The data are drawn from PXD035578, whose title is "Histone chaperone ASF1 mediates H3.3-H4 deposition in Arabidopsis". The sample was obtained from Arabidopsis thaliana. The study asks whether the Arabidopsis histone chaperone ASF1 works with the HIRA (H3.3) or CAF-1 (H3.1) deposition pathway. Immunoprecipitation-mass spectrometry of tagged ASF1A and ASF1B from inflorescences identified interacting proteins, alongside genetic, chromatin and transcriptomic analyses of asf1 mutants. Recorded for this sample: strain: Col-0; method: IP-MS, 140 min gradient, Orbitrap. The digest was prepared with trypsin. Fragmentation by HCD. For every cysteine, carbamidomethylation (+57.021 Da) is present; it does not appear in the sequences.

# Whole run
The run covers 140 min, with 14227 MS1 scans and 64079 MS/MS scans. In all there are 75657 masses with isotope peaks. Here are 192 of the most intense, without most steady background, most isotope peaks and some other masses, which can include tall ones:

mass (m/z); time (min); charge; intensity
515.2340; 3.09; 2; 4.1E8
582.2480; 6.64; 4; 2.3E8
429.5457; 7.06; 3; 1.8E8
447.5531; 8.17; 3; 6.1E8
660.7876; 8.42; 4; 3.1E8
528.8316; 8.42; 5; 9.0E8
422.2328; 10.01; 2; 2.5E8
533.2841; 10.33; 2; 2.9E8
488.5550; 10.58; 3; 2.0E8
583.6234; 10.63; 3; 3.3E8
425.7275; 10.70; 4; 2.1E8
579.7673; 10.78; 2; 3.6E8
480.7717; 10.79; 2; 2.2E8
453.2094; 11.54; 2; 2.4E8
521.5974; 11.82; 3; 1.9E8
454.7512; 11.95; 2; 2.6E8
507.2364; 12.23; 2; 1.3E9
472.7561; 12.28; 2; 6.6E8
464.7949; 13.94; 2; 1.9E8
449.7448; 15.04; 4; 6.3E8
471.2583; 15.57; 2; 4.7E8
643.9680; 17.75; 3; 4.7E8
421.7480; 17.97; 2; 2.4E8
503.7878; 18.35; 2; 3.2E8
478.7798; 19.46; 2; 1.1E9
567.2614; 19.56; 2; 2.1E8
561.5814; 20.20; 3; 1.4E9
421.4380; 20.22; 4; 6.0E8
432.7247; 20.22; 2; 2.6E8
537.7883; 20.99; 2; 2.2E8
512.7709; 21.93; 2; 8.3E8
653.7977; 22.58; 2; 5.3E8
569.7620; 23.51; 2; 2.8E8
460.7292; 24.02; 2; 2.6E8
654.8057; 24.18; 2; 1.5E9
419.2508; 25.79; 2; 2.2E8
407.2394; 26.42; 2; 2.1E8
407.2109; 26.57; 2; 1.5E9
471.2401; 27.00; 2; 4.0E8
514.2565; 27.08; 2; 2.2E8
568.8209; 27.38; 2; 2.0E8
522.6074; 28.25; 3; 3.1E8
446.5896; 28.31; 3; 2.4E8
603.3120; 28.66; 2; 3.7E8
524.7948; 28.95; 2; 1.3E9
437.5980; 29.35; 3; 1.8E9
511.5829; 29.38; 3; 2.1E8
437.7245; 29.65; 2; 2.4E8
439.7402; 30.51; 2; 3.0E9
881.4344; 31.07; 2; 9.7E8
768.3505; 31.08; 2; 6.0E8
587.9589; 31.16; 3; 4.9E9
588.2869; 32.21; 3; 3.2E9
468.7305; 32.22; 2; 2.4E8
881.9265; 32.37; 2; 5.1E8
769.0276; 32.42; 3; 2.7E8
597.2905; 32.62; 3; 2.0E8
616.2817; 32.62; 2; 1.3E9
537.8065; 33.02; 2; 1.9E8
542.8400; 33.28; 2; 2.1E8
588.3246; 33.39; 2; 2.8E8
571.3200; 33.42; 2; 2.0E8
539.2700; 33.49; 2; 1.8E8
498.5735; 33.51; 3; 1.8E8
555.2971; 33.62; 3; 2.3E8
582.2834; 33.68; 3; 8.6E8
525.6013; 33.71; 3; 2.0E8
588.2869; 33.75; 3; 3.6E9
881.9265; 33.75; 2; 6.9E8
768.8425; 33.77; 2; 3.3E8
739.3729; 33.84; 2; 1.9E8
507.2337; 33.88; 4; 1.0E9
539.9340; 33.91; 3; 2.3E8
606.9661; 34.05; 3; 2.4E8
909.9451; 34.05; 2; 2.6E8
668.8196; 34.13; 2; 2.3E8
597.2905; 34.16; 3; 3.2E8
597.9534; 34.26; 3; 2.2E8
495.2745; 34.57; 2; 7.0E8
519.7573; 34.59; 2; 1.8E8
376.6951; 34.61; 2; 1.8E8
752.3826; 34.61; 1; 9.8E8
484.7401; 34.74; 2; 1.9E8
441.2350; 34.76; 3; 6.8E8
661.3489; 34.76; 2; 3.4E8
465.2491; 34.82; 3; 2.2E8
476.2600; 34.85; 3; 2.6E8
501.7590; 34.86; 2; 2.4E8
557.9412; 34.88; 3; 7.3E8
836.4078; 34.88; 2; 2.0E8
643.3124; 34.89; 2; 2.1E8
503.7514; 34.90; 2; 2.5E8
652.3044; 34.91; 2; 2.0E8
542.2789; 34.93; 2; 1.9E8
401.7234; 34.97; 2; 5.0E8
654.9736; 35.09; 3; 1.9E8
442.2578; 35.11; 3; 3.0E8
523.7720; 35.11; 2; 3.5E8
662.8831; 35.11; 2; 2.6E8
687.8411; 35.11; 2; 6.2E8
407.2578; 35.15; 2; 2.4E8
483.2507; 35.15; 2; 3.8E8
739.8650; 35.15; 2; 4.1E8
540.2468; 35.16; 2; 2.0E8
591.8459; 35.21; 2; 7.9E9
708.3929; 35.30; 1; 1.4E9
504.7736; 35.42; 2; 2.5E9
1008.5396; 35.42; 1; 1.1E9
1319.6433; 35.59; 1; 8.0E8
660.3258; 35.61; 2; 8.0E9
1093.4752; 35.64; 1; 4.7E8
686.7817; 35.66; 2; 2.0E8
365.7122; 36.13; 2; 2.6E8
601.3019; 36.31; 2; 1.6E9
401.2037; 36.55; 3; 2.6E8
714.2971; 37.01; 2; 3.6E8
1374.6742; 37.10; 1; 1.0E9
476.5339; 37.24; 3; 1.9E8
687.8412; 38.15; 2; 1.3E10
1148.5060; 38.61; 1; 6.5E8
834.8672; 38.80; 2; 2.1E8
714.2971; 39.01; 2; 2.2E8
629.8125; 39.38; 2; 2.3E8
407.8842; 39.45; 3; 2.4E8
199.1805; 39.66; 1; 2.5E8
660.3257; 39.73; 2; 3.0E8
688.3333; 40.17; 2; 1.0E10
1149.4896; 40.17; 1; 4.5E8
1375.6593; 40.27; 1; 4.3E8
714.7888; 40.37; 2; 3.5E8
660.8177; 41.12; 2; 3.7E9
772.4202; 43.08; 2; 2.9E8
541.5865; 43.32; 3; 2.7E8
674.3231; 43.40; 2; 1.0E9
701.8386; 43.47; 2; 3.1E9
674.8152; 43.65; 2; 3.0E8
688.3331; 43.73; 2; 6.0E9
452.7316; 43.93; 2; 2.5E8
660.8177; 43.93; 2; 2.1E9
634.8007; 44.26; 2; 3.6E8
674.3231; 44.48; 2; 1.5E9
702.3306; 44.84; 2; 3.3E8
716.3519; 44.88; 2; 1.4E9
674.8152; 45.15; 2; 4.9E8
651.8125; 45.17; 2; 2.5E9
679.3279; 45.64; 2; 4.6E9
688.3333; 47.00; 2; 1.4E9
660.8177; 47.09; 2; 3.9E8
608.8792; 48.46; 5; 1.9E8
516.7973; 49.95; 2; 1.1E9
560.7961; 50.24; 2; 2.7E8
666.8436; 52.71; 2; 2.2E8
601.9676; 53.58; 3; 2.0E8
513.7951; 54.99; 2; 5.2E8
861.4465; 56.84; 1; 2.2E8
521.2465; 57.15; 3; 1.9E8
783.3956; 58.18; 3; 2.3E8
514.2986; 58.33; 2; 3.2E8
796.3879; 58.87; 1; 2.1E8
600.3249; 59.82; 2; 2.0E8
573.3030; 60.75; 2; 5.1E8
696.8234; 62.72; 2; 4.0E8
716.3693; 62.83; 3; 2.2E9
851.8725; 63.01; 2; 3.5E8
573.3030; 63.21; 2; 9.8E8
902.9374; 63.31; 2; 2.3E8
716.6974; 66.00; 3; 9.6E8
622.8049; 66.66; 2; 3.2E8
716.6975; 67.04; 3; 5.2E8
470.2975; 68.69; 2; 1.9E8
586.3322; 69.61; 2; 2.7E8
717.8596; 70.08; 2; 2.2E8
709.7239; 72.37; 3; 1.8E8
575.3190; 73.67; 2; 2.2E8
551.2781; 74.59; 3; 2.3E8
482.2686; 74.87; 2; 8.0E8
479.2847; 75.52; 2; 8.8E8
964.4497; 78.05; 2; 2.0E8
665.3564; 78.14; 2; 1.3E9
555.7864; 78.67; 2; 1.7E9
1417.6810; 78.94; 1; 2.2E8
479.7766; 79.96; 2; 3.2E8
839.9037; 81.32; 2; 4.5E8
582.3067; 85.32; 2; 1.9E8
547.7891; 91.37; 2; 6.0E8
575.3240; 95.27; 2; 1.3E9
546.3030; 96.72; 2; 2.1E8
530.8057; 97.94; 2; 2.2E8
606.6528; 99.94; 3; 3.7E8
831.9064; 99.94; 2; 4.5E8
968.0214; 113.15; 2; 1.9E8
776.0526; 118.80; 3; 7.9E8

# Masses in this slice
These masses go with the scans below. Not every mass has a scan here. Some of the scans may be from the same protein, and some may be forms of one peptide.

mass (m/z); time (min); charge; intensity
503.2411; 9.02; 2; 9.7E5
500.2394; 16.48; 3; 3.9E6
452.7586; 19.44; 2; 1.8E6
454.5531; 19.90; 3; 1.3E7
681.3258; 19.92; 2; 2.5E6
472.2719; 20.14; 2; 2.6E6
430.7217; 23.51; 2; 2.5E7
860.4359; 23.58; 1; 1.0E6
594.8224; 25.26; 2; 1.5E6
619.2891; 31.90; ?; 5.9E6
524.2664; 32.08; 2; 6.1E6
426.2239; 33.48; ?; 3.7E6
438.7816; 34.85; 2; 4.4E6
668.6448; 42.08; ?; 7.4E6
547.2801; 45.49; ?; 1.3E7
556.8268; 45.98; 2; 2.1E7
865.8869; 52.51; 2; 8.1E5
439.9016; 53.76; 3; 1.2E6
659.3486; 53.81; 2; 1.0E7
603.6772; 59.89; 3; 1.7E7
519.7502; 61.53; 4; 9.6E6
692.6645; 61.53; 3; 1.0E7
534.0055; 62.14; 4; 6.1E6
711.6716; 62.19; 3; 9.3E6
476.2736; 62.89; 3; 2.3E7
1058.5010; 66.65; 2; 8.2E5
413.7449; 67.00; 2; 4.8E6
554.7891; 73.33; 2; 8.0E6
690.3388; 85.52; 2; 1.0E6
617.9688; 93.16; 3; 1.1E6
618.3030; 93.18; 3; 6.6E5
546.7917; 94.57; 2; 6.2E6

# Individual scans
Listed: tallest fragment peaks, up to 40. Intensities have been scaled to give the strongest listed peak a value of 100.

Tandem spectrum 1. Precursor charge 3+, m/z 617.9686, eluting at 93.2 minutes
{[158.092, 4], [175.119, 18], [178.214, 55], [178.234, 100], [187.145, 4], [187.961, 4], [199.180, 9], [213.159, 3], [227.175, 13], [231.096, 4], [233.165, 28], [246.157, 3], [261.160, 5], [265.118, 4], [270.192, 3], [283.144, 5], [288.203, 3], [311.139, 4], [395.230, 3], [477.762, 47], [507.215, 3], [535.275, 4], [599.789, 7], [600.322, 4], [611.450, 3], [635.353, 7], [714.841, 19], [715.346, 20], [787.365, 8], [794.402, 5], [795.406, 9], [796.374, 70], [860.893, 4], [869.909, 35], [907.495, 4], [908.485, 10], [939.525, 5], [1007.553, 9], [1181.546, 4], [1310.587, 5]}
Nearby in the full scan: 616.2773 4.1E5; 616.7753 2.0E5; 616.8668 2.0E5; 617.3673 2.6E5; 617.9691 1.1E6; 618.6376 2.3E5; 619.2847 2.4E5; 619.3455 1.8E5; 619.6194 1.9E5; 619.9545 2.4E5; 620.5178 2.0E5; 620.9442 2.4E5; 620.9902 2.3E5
Plausible peptides:
  IFYTEEDYREFLAR - 99%
Source protein: Trihelix transcription factor GT-1 (GT-1, Q9FX53)
Fragment annotation: y1-NH3 = 158.092, y1 = 175.119, internal TE = 231.096, a2 = 233.165, y2 = 246.157, b2 = 261.160, internal YT = 265.118, internal FY-CO = 283.144, internal FY = 311.139, y7^2+ = 477.762, y8^2+ = 535.275, y5 = 635.353, y11^2+ = 714.841, y11^2+ isotope = 715.346, y12-H2O^2+ = 787.365, y12^2+ = 796.374, y13^2+ = 869.909

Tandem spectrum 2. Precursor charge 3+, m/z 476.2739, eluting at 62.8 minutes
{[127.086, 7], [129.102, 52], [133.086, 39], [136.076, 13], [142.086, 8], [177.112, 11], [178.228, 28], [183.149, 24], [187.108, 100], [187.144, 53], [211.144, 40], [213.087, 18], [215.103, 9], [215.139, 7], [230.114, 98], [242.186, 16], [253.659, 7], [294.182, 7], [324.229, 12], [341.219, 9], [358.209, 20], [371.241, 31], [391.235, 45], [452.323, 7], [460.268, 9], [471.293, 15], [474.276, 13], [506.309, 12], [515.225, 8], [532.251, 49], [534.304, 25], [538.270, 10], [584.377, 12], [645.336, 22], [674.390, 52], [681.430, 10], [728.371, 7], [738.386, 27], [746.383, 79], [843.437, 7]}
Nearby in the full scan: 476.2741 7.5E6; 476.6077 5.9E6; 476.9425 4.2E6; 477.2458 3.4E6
Plausible peptides:
  TIRYPDPLIKPN - 99%
Source protein: Small ribosomal subunit protein eS4z (RPS4A, Q93VH9) (or a close relative)
Fragment annotation: immonium Y = 136.076, a2 = 187.144, y2-NH3 = 213.087, b2 = 215.139, y2 = 230.114, internal PLI = 324.229, y6^2+ = 341.219, y3 = 358.209, b3 = 371.241, internal PLIK = 452.323, y4 = 471.293, a4 = 506.309, internal RYPD = 532.251, b4 = 534.304, y5 = 584.377, y6 = 681.430, b6-H2O = 728.371, b6 = 746.383, b7 = 843.437

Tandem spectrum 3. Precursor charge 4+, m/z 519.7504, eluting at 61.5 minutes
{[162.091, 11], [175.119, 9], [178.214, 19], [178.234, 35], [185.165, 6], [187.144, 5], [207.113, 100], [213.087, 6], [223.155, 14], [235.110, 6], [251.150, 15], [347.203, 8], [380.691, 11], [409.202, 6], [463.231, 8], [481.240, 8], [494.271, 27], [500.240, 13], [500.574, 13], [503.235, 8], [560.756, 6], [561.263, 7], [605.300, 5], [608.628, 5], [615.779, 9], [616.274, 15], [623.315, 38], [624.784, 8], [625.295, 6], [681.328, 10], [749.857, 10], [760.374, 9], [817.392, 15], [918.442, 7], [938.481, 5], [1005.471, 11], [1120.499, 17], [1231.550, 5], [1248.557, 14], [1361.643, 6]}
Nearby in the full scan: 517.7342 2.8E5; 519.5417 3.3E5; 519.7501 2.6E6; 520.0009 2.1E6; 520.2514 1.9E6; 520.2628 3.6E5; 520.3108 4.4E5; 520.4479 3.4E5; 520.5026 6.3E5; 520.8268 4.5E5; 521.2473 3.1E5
Plausible peptides:
  SFETIHIQDSTGHEFATR - 99%
Source protein: Small ribosomal subunit protein eS4z (RPS4A, Q93VH9) (or a close relative)
Fragment annotation: y1 = 175.119, a2 = 207.113, internal IH-CO = 223.155, b2 = 235.110, internal IH = 251.150, y3 = 347.203, y6^2+ = 380.691, y7^2+ = 409.202, internal ETIH = 481.240, y4 = 494.271, y13^3+ = 500.240, y13^3+ isotope = 500.574, y9^2+ = 503.235, y10^2+ = 560.756, y5-H2O = 605.300, y11-H2O^2+ = 615.779, y11-NH3^2+ = 616.274, y5 = 623.315, y11^2+ = 624.784, y12^2+ = 681.328, y13^2+ = 749.857, y6 = 760.374, y7 = 817.392, y8 = 918.442, b8-H2O = 938.481, y9 = 1005.471, y10 = 1120.499, y11 = 1248.557, y12 = 1361.643

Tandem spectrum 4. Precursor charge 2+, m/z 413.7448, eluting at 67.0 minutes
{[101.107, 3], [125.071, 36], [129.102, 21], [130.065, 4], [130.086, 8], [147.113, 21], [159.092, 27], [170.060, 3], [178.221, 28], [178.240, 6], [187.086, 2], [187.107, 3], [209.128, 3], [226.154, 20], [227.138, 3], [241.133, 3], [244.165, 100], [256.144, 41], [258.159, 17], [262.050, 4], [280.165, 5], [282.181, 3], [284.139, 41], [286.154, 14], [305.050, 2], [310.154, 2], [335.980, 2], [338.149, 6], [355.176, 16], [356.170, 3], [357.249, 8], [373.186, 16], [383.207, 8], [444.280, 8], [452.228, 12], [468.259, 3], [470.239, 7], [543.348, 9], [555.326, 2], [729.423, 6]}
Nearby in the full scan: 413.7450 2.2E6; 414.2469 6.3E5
Plausible peptides:
  PWVSLPK - 99%
Source protein: Small ribosomal subunit protein eS4z (RPS4A, Q93VH9) (or a close relative)
Fragment annotation: immonium K = 101.107, y1-H2O = 129.102, y1-NH3 = 130.086, y1 = 147.113, immonium W = 159.092, internal VS = 187.107, y2-H2O = 226.154, y2-NH3 = 227.138, y2 = 244.165, a2 = 256.144, internal WV-CO = 258.159, b2 = 284.139, internal WV = 286.154, internal WVS-H2O = 355.176, y3 = 357.249, internal WVS = 373.186, b3 = 383.207, y4 = 444.280, b4-H2O = 452.228, b4 = 470.239, y5 = 543.348, y6 = 729.423

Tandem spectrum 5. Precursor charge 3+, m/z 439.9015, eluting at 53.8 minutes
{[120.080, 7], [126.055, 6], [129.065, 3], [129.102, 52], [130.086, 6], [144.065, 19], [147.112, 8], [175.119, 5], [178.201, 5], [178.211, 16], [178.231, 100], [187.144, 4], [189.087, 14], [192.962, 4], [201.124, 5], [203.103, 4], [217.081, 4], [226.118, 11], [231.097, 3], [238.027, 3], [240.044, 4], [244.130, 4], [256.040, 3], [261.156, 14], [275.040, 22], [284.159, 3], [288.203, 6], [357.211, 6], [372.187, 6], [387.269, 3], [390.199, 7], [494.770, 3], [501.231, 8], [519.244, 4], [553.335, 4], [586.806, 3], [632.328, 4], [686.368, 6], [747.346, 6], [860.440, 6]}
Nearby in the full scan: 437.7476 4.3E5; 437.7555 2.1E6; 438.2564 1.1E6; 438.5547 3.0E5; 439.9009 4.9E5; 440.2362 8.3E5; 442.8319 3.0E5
Plausible peptides:
  DTIKLDLEENK - 99%
Source protein: Small ribosomal subunit protein eS4z (RPS4A, Q93VH9) (or a close relative)
Fragment annotation: y1-H2O = 129.102, y1-NH3 = 130.086, y1 = 147.112, a2 = 189.087, b2 = 217.081, y2-NH3 = 244.130, y2 = 261.156, internal KLD = 357.211, y3-H2O = 372.187, y3 = 390.199, y8^2+ = 494.770, y4-H2O = 501.231, y4 = 519.244, b5-H2O = 553.335, y5 = 632.328, b6 = 686.368, y6 = 747.346, y7 = 860.440

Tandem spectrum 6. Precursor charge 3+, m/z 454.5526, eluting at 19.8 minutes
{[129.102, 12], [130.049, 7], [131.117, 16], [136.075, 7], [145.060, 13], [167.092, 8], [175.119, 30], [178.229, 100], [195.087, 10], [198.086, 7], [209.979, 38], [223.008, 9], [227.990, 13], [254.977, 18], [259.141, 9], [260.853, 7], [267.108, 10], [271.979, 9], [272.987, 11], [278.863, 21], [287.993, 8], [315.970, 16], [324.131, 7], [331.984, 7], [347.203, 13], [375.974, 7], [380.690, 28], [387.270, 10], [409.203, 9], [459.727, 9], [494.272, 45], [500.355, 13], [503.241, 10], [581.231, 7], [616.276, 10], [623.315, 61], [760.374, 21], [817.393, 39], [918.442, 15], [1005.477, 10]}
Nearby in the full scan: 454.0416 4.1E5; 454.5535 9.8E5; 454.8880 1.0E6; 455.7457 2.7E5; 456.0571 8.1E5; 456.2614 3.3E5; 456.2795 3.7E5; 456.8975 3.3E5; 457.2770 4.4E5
Compared with scan 3, the neutral mass is about 714.34 Da lighter. The peaks in common include scan 3's y5, y6, y6^2+, y7, y7^2+, y8, y9 and y9^2+.
Plausible peptides:
  IQDSTGHEFATR - 99%
Source protein: Small ribosomal subunit protein eS4z (RPS4A, Q93VH9) (or a close relative)
Fragment annotation: internal GH-CO = 167.092, y1 = 175.119, internal GH = 195.087, y2-NH3 = 259.141, internal HE = 267.108, internal GHE = 324.131, y3 = 347.203, y6^2+ = 380.690, y7^2+ = 409.203, y8^2+ = 459.727, y4 = 494.272, y9^2+ = 503.241, y11-NH3^2+ = 616.276, y5 = 623.315, y6 = 760.374, y7 = 817.393, y8 = 918.442, y9 = 1005.477

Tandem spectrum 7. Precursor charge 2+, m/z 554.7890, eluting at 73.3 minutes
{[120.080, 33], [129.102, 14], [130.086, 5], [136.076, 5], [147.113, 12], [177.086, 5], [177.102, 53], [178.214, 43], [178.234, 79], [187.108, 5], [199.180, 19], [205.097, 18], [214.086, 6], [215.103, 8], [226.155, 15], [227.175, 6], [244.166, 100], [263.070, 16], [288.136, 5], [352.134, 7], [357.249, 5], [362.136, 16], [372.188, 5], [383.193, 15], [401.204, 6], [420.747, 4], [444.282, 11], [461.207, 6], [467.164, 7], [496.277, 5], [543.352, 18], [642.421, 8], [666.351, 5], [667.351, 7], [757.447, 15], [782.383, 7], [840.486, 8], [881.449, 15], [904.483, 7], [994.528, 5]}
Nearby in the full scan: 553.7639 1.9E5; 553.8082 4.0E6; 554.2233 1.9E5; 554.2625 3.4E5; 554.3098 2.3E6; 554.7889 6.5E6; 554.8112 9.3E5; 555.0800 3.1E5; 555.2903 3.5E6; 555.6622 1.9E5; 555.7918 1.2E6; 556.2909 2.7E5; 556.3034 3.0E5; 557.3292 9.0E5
Plausible peptides:
  GFM[+15.9949]DVVSIPK - 99%
Source protein: Small ribosomal subunit protein eS4z (RPS4A, Q93VH9) (or a close relative)
Fragment annotation: immonium F = 120.080, y1-H2O = 129.102, y1-NH3 = 130.086, y1 = 147.113, a2 = 177.102, internal VS = 187.108, b2 = 205.097, internal DV = 215.103, y2-H2O = 226.155, y2 = 244.166, internal M[+15.9949]D = 263.070, b3-CH4SO = 288.136, b3 = 352.134, y3 = 357.249, internal M[+15.9949]DV = 362.136, internal DVVS = 401.204, y4 = 444.282, internal M[+15.9949]DVV = 461.207, b4 = 467.164, y5 = 543.352, y6 = 642.421, y7 = 757.447, y8-CH4SO = 840.486, y8 = 904.483

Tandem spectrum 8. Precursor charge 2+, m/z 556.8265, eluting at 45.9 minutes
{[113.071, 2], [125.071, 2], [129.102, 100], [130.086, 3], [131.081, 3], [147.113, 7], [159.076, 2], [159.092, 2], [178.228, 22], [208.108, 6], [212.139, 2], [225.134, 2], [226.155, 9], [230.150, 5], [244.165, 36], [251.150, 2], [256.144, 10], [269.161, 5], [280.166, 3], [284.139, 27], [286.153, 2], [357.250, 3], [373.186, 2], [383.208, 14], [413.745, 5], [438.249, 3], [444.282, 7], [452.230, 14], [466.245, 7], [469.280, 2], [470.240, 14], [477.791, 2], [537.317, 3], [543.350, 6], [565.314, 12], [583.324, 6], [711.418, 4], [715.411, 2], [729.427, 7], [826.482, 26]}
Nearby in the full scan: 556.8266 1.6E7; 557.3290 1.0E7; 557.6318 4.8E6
Against scan 4, this peptide measures about 286.16 Da heavier. Shared peaks include scan 4's y1, y2, y3, y4, y5 and y6.
Plausible peptides:
  GTKPWVSLPK - 99%
Source protein: Small ribosomal subunit protein eS4z (RPS4A, Q93VH9) (or a close relative)
Fragment annotation: y1-H2O = 129.102, y1-NH3 = 130.086, a2 = 131.081, y1 = 147.113, b2 = 159.076, immonium W = 159.092, y2-H2O = 226.155, y2 = 244.165, b3-H2O = 269.161, y3 = 357.250, internal WVS = 373.186, internal PWV = 383.208, y7^2+ = 413.745, y4 = 444.282, y8-NH3^2+ = 469.280, internal PWVS = 470.240, y8^2+ = 477.791, y5 = 543.350, internal PWVSL = 583.324, y6-H2O = 711.418, y6 = 729.427, y7 = 826.482

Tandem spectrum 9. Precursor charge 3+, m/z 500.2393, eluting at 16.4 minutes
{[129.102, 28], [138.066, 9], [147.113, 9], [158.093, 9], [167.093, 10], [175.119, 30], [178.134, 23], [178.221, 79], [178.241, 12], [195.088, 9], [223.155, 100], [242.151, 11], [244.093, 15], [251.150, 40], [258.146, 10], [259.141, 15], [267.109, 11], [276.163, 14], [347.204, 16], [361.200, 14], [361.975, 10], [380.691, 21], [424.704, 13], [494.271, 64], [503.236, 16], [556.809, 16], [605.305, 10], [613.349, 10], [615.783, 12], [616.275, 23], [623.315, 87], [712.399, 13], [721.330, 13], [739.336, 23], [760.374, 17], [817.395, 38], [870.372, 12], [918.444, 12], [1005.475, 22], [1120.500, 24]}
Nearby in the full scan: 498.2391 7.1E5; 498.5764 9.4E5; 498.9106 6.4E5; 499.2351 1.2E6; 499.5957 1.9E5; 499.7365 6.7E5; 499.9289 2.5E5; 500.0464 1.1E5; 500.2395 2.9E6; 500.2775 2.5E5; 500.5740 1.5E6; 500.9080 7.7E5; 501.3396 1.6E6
Against scan 6, this peptide measures about 137.06 Da heavier. Recurring here: scan 6's y4, y5, y6, y6^2+, y7, y8, y9 and y9^2+.
Plausible peptides:
  HIQDSTGHEFATR - 99%
Source protein: Small ribosomal subunit protein eS4z (RPS4A, Q93VH9) (or a close relative)
Fragment annotation: y1-NH3 = 158.093, internal GH-CO = 167.093, y1 = 175.119, internal GH = 195.088, a2 = 223.155, internal IQ = 242.151, internal QD = 244.093, b2 = 251.150, y2-NH3 = 259.141, internal HE = 267.109, y3 = 347.204, b3-H2O = 361.200, y6^2+ = 380.691, y4 = 494.271, y9^2+ = 503.236, y5-H2O = 605.305, y11-H2O^2+ = 615.783, y11-NH3^2+ = 616.275, y5 = 623.315, b7-H2O = 721.330, b7 = 739.336, y6 = 760.374, y7 = 817.395, y8 = 918.444, y9 = 1005.475, y10 = 1120.500

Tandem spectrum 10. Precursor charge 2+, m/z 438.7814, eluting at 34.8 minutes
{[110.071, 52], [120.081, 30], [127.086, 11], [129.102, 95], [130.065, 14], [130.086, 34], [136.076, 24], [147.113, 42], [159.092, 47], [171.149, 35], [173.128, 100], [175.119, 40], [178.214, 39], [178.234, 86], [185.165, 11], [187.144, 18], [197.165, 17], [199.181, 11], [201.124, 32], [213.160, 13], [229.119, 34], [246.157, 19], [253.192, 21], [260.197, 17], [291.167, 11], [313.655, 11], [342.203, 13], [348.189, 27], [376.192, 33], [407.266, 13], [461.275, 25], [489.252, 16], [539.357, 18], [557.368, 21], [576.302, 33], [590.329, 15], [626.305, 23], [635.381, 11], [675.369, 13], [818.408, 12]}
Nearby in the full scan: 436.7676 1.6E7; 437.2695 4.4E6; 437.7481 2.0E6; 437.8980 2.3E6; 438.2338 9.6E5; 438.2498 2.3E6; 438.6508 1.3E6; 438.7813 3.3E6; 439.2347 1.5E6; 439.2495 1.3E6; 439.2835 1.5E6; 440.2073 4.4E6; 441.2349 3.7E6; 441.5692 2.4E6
Plausible peptides:
  KIVEFIK - 60%
Source protein: Small ribosomal subunit protein eS4z (RPS4A, Q93VH9) (or a close relative), if the peptide is right
Fragment annotation: immonium F = 120.081, y1-H2O = 129.102, y1-NH3 = 130.086, y1 = 147.113, y2 = 260.197, y3 = 407.266, y5 = 635.381

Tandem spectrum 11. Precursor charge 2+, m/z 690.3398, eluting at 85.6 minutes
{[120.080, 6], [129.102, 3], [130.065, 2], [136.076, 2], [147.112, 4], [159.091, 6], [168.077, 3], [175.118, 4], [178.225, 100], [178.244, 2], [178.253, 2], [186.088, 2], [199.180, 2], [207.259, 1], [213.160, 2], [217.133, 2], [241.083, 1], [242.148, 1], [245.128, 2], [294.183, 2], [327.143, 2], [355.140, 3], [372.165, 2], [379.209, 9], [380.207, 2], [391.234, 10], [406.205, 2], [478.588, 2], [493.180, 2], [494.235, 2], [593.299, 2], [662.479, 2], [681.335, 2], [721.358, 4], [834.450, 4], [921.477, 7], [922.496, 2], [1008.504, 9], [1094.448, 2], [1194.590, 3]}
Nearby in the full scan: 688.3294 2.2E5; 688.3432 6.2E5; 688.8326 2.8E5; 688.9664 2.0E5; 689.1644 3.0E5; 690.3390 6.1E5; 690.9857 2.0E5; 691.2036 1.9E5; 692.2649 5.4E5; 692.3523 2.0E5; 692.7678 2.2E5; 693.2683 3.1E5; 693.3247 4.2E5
Plausible peptides:
  QGWSSLQVDGFR - 99%
Source protein: Trihelix transcription factor GT-1 (GT-1, Q9FX53)
Fragment annotation: immonium F = 120.080, immonium W = 159.091, b2-H2O = 168.077, y1 = 175.118, b2 = 186.088, b3-NH3 = 355.140, b3 = 372.165, y3 = 379.209, y4 = 494.235, y5 = 593.299, parent-H2O^2+ = 681.335, y6 = 721.358, y7 = 834.450, y8 = 921.477, y9 = 1008.504, y10 = 1194.590

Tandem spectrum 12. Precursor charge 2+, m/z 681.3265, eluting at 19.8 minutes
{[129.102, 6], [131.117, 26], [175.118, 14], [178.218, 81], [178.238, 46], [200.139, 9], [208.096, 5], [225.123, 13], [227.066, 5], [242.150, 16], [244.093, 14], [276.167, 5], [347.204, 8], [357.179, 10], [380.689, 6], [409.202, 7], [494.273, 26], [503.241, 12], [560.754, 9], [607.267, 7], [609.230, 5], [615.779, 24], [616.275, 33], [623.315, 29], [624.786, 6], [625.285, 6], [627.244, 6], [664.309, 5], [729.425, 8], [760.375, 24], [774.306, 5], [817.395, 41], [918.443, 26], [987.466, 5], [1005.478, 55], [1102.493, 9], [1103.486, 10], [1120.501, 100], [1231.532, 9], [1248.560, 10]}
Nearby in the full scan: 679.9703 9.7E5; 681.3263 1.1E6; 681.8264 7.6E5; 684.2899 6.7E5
The same neutral mass as scan 6, at another charge and at about the same time. The peaks in common include scan 6's y5, y6, y6^2+, y7, y7^2+, y8, y9 and y9^2+.
Plausible peptides:
  IQDSTGHEFATR - 99%
Source protein: Small ribosomal subunit protein eS4z (RPS4A, Q93VH9) (or a close relative)
Fragment annotation: y1 = 175.118, b2-NH3 = 225.123, b2 = 242.150, internal QD = 244.093, y2 = 276.167, y3 = 347.204, b3 = 357.179, y6^2+ = 380.689, y7^2+ = 409.202, y4 = 494.273, y9^2+ = 503.241, y10^2+ = 560.754, y11-H2O^2+ = 615.779, y11-NH3^2+ = 616.275, y5 = 623.315, y11^2+ = 624.786, y11^2+ isotope = 625.285, y6 = 760.375, y7 = 817.395, y8 = 918.443, y9-H2O = 987.466, y9 = 1005.478, y10-H2O = 1102.493, y10-NH3 = 1103.486, y10 = 1120.501, y11-NH3 = 1231.532, y11 = 1248.560

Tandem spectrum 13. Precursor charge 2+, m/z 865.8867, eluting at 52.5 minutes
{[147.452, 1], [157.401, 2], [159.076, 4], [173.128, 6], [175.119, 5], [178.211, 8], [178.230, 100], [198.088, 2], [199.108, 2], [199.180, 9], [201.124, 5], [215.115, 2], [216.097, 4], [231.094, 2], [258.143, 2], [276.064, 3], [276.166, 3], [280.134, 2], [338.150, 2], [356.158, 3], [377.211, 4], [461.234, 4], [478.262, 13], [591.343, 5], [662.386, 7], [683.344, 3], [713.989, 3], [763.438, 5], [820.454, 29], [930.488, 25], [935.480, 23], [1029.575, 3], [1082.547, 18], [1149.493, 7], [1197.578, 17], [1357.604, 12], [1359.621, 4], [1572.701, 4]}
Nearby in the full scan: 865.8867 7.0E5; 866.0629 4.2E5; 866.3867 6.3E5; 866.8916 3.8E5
Plausible peptides:
  SAGGTCDFDGTAITTTR - 99%
Source protein: Glucan endo-1,3-beta-glucosidase 4 (At3g13560, Q94CD8)
Fragment annotation: b2 = 159.076, y1 = 175.119, b3-H2O = 198.088, b3 = 216.097, internal CD = 276.064, y2 = 276.166, b5-H2O = 356.158, y3 = 377.211, y4-NH3 = 461.234, y4 = 478.262, y5 = 591.343, y6 = 662.386, y7 = 763.438, y8 = 820.454, y9 = 935.480, y10 = 1082.547, y11 = 1197.578, y12 = 1357.604, y15 = 1572.701

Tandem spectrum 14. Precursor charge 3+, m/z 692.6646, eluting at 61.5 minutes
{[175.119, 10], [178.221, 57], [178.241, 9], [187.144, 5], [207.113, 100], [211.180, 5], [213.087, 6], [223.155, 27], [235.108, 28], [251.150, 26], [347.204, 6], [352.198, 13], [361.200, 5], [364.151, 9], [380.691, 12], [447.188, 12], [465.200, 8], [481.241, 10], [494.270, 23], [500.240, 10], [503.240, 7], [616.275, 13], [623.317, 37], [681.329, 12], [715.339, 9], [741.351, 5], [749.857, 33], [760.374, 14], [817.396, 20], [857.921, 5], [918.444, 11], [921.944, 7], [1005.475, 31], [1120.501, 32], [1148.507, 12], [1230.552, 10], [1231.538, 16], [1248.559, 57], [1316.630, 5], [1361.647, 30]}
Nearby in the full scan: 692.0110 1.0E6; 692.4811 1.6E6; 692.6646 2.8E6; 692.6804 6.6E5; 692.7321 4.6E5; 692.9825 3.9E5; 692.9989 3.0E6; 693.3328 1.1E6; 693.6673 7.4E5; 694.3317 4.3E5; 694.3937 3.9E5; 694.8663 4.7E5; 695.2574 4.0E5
Same neutral mass as scan 3, in a different charge state and at about the same time. Shared peaks include scan 3's y8, y9, y9^2+, y10, y11, y12, y12^2+ and y13^2+.
Plausible peptides:
  SFETIHIQDSTGHEFATR - 99%
Source protein: Small ribosomal subunit protein eS4z (RPS4A, Q93VH9) (or a close relative)
Fragment annotation: y1 = 175.119, a2 = 207.113, internal IH-CO = 223.155, b2 = 235.108, internal IH = 251.150, y3 = 347.204, internal TIH = 352.198, b3 = 364.151, y6^2+ = 380.691, b4-H2O = 447.188, b4 = 465.200, internal ETIH = 481.241, y4 = 494.270, y9^2+ = 503.240, y11-NH3^2+ = 616.275, y5 = 623.317, y12^2+ = 681.329, b6 = 715.339, y13-NH3^2+ = 741.351, y13^2+ = 749.857, y6 = 760.374, y7 = 817.396, y8 = 918.444, y9 = 1005.475, y10 = 1120.501, y11-H2O = 1230.552, y11-NH3 = 1231.538, y11 = 1248.559, b12 = 1316.630, y12 = 1361.647

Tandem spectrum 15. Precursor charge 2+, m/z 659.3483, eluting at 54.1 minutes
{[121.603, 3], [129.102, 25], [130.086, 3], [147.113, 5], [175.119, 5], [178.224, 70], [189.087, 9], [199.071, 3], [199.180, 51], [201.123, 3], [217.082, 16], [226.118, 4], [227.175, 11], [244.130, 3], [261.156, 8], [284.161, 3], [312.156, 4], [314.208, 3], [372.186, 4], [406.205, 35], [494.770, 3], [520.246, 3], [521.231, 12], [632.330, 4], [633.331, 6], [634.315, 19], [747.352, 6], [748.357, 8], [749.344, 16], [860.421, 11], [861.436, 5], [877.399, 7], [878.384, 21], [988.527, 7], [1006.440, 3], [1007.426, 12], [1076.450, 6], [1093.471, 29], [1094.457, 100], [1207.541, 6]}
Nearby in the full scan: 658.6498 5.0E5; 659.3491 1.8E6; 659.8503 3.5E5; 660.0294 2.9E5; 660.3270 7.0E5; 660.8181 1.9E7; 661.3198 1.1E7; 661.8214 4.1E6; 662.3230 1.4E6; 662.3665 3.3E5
Same neutral mass as scan 5, in a different charge state and at about the same time. The peaks in common include scan 5's b2, y1, y2, y5, y6 and y8^2+.
Plausible peptides:
  DTIKLDLEENK - 98%
Source protein: Small ribosomal subunit protein eS4z (RPS4A, Q93VH9) (or a close relative)
Fragment annotation: y1-H2O = 129.102, y1-NH3 = 130.086, y1 = 147.113, a2 = 189.087, b2-H2O = 199.071, b2 = 217.082, y2-NH3 = 244.130, y2 = 261.156, b3-H2O = 312.156, y3-H2O = 372.186, y8^2+ = 494.770, y5 = 632.330, y6 = 747.352, y8 = 988.527

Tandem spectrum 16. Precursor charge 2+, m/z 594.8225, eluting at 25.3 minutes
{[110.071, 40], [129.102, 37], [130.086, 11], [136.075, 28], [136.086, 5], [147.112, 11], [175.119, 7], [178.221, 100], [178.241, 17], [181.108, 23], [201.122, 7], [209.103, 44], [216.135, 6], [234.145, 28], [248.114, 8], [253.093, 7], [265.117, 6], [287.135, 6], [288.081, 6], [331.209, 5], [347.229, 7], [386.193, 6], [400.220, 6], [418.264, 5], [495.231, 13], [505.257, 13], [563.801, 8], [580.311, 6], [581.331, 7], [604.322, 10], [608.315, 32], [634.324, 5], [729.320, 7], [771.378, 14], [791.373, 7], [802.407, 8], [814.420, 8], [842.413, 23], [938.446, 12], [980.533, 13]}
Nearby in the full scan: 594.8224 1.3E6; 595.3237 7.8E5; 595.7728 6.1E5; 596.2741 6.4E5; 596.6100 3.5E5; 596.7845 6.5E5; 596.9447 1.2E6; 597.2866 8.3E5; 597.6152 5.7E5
Plausible peptides:
  HATGQIYAISK - 99%
Source protein: Probable beta-1,3-galactosyltransferase 5 (B3GALT5, Q9LM60) (or a close relative)
Fragment annotation: immonium H = 110.071, y1-H2O = 129.102, y1-NH3 = 130.086, immonium Y = 136.075, y1 = 147.112, a2 = 181.108, internal IS = 201.122, b2 = 209.103, y2-H2O = 216.135, y2 = 234.145, b5^2+ = 248.114, internal TGQ = 287.135, y3 = 347.229, b7^2+ = 386.193, internal TGQI = 400.220, y4 = 418.264, b5 = 495.231, y5 = 581.331, b6 = 608.315, b7 = 771.378, a8 = 814.420, b8 = 842.413, y9 = 980.533

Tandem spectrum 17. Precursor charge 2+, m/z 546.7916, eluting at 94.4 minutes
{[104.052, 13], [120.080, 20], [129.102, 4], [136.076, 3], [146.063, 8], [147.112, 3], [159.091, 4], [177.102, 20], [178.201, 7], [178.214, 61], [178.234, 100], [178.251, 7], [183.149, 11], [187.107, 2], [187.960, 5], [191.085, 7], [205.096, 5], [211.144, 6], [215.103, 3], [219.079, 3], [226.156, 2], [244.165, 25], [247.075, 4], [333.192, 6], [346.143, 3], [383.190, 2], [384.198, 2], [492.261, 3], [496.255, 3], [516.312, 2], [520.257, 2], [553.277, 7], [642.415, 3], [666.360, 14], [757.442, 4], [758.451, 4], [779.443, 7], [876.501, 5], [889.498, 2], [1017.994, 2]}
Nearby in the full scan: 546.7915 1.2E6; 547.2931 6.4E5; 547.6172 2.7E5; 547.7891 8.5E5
Against scan 7, the neutral mass is about 15.99 Da lighter. The peaks in common include that scan's b2, y1, y2, y6 and y7.
Plausible peptides:
  GFMDVVSIPK - 80%
Source protein: Small ribosomal subunit protein eS4z (RPS4A, Q93VH9) (or a close relative), if the peptide is right
Fragment annotation: immonium M = 104.052, immonium F = 120.080, y1-H2O = 129.102, y1 = 147.112, a2 = 177.102, b2 = 205.096, y2-H2O = 226.156, y2 = 244.165, internal MDV = 346.143, y6 = 642.415, y7 = 757.442

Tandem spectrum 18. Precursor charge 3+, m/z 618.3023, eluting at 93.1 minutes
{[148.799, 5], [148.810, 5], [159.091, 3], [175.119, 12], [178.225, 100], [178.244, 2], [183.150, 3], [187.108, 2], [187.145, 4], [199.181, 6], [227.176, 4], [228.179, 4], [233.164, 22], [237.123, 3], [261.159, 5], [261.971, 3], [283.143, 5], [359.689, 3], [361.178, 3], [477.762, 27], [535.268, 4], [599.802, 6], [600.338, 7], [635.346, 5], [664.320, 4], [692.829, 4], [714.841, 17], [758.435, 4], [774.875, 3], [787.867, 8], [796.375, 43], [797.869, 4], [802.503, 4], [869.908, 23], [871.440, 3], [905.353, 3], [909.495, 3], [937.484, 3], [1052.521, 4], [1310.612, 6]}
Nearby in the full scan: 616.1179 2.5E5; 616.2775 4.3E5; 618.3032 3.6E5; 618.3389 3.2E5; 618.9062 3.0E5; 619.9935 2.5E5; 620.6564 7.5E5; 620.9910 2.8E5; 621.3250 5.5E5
Plausible peptides:
  IFYTEEDYREFLAR picked at isotope +1 - 99%
Source protein: Trihelix transcription factor GT-1 (GT-1, Q9FX53)
Fragment annotation: y1 = 175.119, a2 = 233.164, b2 = 261.159, y7^2+ = 477.762, y8^2+ = 535.268, y9^2+ = 599.802, y5 = 635.346, y10^2+ = 664.320, y11^2+ = 714.841, y12-NH3^2+ = 787.867, y12^2+ = 796.375, y13^2+ = 869.908, y7-NH3 = 937.484, y8-NH3 = 1052.521, y10-NH3 = 1310.612

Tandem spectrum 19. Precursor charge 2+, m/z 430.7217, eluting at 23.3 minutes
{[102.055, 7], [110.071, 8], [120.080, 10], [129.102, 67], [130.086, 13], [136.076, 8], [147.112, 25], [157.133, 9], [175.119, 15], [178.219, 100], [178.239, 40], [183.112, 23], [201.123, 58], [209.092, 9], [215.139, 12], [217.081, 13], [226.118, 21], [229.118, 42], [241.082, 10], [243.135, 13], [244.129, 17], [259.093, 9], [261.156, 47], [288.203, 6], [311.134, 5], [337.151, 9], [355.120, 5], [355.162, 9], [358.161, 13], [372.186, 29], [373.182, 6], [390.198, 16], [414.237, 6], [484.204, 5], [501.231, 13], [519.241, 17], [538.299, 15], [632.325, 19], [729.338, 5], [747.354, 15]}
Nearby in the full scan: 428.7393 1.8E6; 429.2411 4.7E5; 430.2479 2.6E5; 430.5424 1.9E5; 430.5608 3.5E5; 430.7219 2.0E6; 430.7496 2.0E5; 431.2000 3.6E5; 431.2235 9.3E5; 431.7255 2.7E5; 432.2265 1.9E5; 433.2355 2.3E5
Compared with scan 15, the neutral mass is about 457.25 Da lighter. The peaks in common include scan 15's y1, y2, y5 and y6.
Plausible peptides:
  LDLEENK - 98%
Source protein: Small ribosomal subunit protein eS4z (RPS4A, Q93VH9) (or a close relative)
Fragment annotation: immonium E = 102.055, y1-H2O = 129.102, y1-NH3 = 130.086, y1 = 147.112, a2 = 201.123, internal LE-CO = 215.139, b2 = 229.118, internal EE-H2O = 241.082, internal LE = 243.135, y2-NH3 = 244.129, internal EE = 259.093, y2 = 261.156, internal DLE = 358.161, y3-H2O = 372.186, y3 = 390.198, y4-H2O = 501.231, y4 = 519.241, y5 = 632.325, y6-H2O = 729.338, y6 = 747.354

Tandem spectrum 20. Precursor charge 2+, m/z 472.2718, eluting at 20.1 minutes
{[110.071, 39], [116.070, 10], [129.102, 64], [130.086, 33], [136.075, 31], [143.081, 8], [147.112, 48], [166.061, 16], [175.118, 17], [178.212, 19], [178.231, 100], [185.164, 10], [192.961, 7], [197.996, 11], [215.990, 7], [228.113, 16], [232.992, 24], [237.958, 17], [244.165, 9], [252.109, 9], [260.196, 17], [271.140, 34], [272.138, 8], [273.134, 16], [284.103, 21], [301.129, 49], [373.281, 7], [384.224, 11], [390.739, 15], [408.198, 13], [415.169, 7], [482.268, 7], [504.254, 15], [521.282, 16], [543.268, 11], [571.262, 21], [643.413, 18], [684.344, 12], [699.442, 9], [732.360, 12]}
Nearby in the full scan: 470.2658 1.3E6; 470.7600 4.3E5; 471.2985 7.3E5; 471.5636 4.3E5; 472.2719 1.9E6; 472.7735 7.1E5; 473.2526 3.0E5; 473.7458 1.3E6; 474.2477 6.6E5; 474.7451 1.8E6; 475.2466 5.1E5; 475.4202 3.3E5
Plausible peptides:
  YHNGVLLK - 99%
Source protein: Protein EXORDIUM-like 2 (EXL2, Q9FE06)
Fragment annotation: immonium H = 110.071, y1-H2O = 129.102, y1-NH3 = 130.086, immonium Y = 136.075, y1 = 147.112, y2 = 260.196, internal NGV = 271.140, a2 = 273.134, b2 = 301.129, y3 = 373.281, internal NGVL = 384.224, y7^2+ = 390.739, internal HNGV = 408.198, b3 = 415.169, a5 = 543.268, b5 = 571.262, y6 = 643.413, b6 = 684.344

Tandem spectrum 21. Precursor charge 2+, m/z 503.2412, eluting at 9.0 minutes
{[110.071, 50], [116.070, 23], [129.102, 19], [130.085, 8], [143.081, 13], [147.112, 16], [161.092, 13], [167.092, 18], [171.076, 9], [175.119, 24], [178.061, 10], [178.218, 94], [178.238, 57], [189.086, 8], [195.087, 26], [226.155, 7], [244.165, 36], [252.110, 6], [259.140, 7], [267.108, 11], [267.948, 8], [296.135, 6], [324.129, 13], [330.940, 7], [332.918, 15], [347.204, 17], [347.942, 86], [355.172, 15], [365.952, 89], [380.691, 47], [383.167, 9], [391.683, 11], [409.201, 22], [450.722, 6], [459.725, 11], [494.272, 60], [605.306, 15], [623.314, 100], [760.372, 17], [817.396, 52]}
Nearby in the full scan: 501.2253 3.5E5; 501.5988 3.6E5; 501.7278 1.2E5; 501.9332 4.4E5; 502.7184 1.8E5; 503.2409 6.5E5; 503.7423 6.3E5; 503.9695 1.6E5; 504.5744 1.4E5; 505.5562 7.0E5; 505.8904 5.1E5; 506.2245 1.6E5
Compared with scan 6, this peptide measures about 356.17 Da lighter. The peaks in common include that scan's y3, y4, y5, y6, y6^2+, y7, y7^2+ and y8^2+.
Plausible peptides:
  STGHEFATR - 99%
Source protein: Small ribosomal subunit protein eS4z (RPS4A, Q93VH9) (or a close relative)
Fragment annotation: immonium H = 110.071, a2 = 161.092, internal GH-CO = 167.092, b2-H2O = 171.076, y1 = 175.119, b2 = 189.086, internal GH = 195.087, y2-NH3 = 259.140, internal HE = 267.108, internal TGH = 296.135, internal GHE = 324.129, y3 = 347.204, a4 = 355.172, y6^2+ = 380.691, b4 = 383.167, y7^2+ = 409.201, y8-H2O^2+ = 450.722, y8^2+ = 459.725, y4 = 494.272, y5-H2O = 605.306, y5 = 623.314, y6 = 760.372, y7 = 817.396

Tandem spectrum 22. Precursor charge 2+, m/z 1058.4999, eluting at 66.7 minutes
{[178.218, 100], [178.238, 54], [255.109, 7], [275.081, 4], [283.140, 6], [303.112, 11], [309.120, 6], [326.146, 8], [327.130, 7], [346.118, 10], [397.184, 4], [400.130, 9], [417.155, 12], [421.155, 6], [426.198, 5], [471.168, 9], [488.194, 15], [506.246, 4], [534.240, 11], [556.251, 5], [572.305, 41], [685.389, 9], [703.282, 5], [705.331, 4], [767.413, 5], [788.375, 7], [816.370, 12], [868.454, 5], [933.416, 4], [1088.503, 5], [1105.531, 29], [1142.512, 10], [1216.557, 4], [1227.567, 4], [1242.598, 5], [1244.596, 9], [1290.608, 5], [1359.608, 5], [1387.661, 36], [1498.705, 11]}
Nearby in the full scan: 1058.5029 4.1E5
Plausible peptides:
  ANCAAIQPGQPCYLPNDVK - 90%
Source protein: Glucan endo-1,3-beta-glucosidase 4 (At3g13560, Q94CD8)
Fragment annotation: internal QPG = 283.140, internal CAA = 303.112, internal PND = 327.130, b3 = 346.118, b4-NH3 = 400.130, b4 = 417.155, internal PCY = 421.155, internal PNDV = 426.198, b5-NH3 = 471.168, b5 = 488.194, internal PCYL = 534.240, y5 = 572.305, y6 = 685.389, internal PGQPCY = 703.282, y9-NH3 = 1088.503, y9 = 1105.531, y10-NH3 = 1216.557, y11 = 1290.608, y12 = 1387.661, y13-NH3 = 1498.705

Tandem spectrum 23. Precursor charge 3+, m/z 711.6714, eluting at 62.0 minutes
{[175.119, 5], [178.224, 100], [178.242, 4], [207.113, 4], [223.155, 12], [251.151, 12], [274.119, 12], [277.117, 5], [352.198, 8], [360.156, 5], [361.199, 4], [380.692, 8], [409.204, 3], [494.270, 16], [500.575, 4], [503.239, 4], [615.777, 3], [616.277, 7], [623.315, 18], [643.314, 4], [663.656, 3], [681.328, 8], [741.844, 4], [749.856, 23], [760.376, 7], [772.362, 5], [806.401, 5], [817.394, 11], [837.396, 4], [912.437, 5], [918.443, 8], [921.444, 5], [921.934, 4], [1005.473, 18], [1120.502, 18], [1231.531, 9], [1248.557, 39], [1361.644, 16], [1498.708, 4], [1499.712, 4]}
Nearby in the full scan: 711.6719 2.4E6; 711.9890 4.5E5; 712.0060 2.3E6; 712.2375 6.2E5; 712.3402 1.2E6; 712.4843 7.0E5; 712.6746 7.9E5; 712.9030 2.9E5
Compared with scan 3, the neutral mass is about 57.02 Da heavier. Recurring here: scan 3's y8, y9, y9^2+, y10, y11, y12, y12^2+ and y13^2+.
Plausible peptides:
  GSFETIHIQDSTGHEFATR - 99%
Source protein: Small ribosomal subunit protein eS4z (RPS4A, Q93VH9) (or a close relative)
Fragment annotation: y1 = 175.119, internal IH-CO = 223.155, internal IH = 251.151, b3-H2O = 274.119, internal FE = 277.117, internal TIH = 352.198, y6^2+ = 380.692, y7^2+ = 409.204, y4 = 494.270, y9^2+ = 503.239, y11-H2O^2+ = 615.777, y11-NH3^2+ = 616.277, y5 = 623.315, y17^3+ = 663.656, y12^2+ = 681.328, y13^2+ = 749.856, y6 = 760.376, b7 = 772.362, y14^2+ = 806.401, y7 = 817.394, y16-H2O^2+ = 912.437, y8 = 918.443, y16^2+ = 921.444, y9 = 1005.473, y10 = 1120.502, y11-NH3 = 1231.531, y11 = 1248.557, y12 = 1361.644, y13 = 1498.708, y13 isotope = 1499.712

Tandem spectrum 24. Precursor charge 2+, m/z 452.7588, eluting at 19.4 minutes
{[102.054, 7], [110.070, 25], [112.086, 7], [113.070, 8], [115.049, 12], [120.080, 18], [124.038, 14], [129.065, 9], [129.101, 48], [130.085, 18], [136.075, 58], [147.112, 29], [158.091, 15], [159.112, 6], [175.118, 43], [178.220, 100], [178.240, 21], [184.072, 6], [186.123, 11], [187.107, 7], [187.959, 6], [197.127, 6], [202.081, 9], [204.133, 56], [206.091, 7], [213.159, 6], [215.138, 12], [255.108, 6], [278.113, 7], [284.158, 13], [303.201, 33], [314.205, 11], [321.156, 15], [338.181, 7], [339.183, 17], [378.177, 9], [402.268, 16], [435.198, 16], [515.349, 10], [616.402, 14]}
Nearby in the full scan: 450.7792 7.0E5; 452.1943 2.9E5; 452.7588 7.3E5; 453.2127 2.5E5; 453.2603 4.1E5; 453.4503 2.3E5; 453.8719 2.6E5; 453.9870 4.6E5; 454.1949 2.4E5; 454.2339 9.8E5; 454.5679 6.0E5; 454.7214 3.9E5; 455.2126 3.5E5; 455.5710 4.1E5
Plausible peptides:
  GGSSTLVVGK - 99%
Source protein: Protein EXORDIUM-like 2 (EXL2, Q9FE06)
Fragment annotation: b2 = 115.049, y1-H2O = 129.101, y1-NH3 = 130.085, y1 = 147.112, b3-H2O = 184.072, y2-H2O = 186.123, y2-NH3 = 187.107, b3 = 202.081, y2 = 204.133, y3 = 303.201, internal TLV = 314.205, y4 = 402.268, y5 = 515.349, y6 = 616.402

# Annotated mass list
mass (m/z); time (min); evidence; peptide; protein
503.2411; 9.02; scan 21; STGHEFATR; RPS4A (or a close relative)
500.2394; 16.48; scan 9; HIQDSTGHEFATR; RPS4A (or a close relative)
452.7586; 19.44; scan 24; GGSSTLVVGK; EXL2
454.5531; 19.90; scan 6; IQDSTGHEFATR; RPS4A (or a close relative)
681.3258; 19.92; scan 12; IQDSTGHEFATR; RPS4A (or a close relative)
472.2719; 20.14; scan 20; YHNGVLLK; EXL2
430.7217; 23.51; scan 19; LDLEENK; RPS4A (or a close relative)
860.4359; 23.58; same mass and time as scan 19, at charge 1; LDLEENK; RPS4A (or a close relative)
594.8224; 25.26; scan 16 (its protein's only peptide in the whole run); HATGQIYAISK; B3GALT5 (or a close relative) (rests on one peptide)
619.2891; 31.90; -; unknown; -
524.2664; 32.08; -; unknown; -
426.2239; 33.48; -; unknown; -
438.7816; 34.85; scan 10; KIVEFIK (uncertain); RPS4A (or a close relative), if the peptide is right
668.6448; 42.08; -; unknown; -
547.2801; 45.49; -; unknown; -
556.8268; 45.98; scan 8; GTKPWVSLPK; RPS4A (or a close relative)
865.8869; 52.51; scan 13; SAGGTCDFDGTAITTTR; At3g13560
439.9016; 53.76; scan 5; DTIKLDLEENK; RPS4A (or a close relative)
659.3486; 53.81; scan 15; DTIKLDLEENK; RPS4A (or a close relative)
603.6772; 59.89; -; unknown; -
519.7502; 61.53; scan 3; SFETIHIQDSTGHEFATR; RPS4A (or a close relative)
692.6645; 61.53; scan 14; SFETIHIQDSTGHEFATR; RPS4A (or a close relative)
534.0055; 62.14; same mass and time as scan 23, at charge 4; GSFETIHIQDSTGHEFATR; RPS4A (or a close relative)
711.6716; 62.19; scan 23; GSFETIHIQDSTGHEFATR; RPS4A (or a close relative)
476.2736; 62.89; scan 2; TIRYPDPLIKPN; RPS4A (or a close relative)
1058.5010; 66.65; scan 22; ANCAAIQPGQPCYLPNDVK; At3g13560
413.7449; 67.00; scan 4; PWVSLPK; RPS4A (or a close relative)
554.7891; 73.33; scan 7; GFM[+15.9949]DVVSIPK; RPS4A (or a close relative)
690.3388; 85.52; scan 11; QGWSSLQVDGFR; GT-1
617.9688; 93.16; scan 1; IFYTEEDYREFLAR; GT-1
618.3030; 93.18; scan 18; IFYTEEDYREFLAR picked at isotope +1; GT-1
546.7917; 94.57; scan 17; GFMDVVSIPK (uncertain); RPS4A (or a close relative), if the peptide is right

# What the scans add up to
- Scans 1, 11 and 18: 2 peptides of Trihelix transcription factor GT-1 (GT-1, Q9FX53). These scans cover residues 363-388 of its 406 residues.
- Scans 2, 3, 4, 5, 6, 7, 8, 9, 12, 14, 15, 19, 21 and 23: 11 peptides of Small ribosomal subunit protein eS4z (RPS4A, Q93VH9). These scans cover residues 85-94, 146-168, 203-221 and 231-240 of its 261 residues. Each could also come from a close relative. Scans 10 and 17 may belong here too.
- Scans 13 and 22: 2 peptides of Glucan endo-1,3-beta-glucosidase 4 (At3g13560, Q94CD8). These scans cover residues 387-405 and 421-437 of its 505 residues.
- Scans 20 and 24: 2 peptides of Protein EXORDIUM-like 2 (EXL2, Q9FE06). These scans cover residues 35-42 and 96-105 of its 305 residues.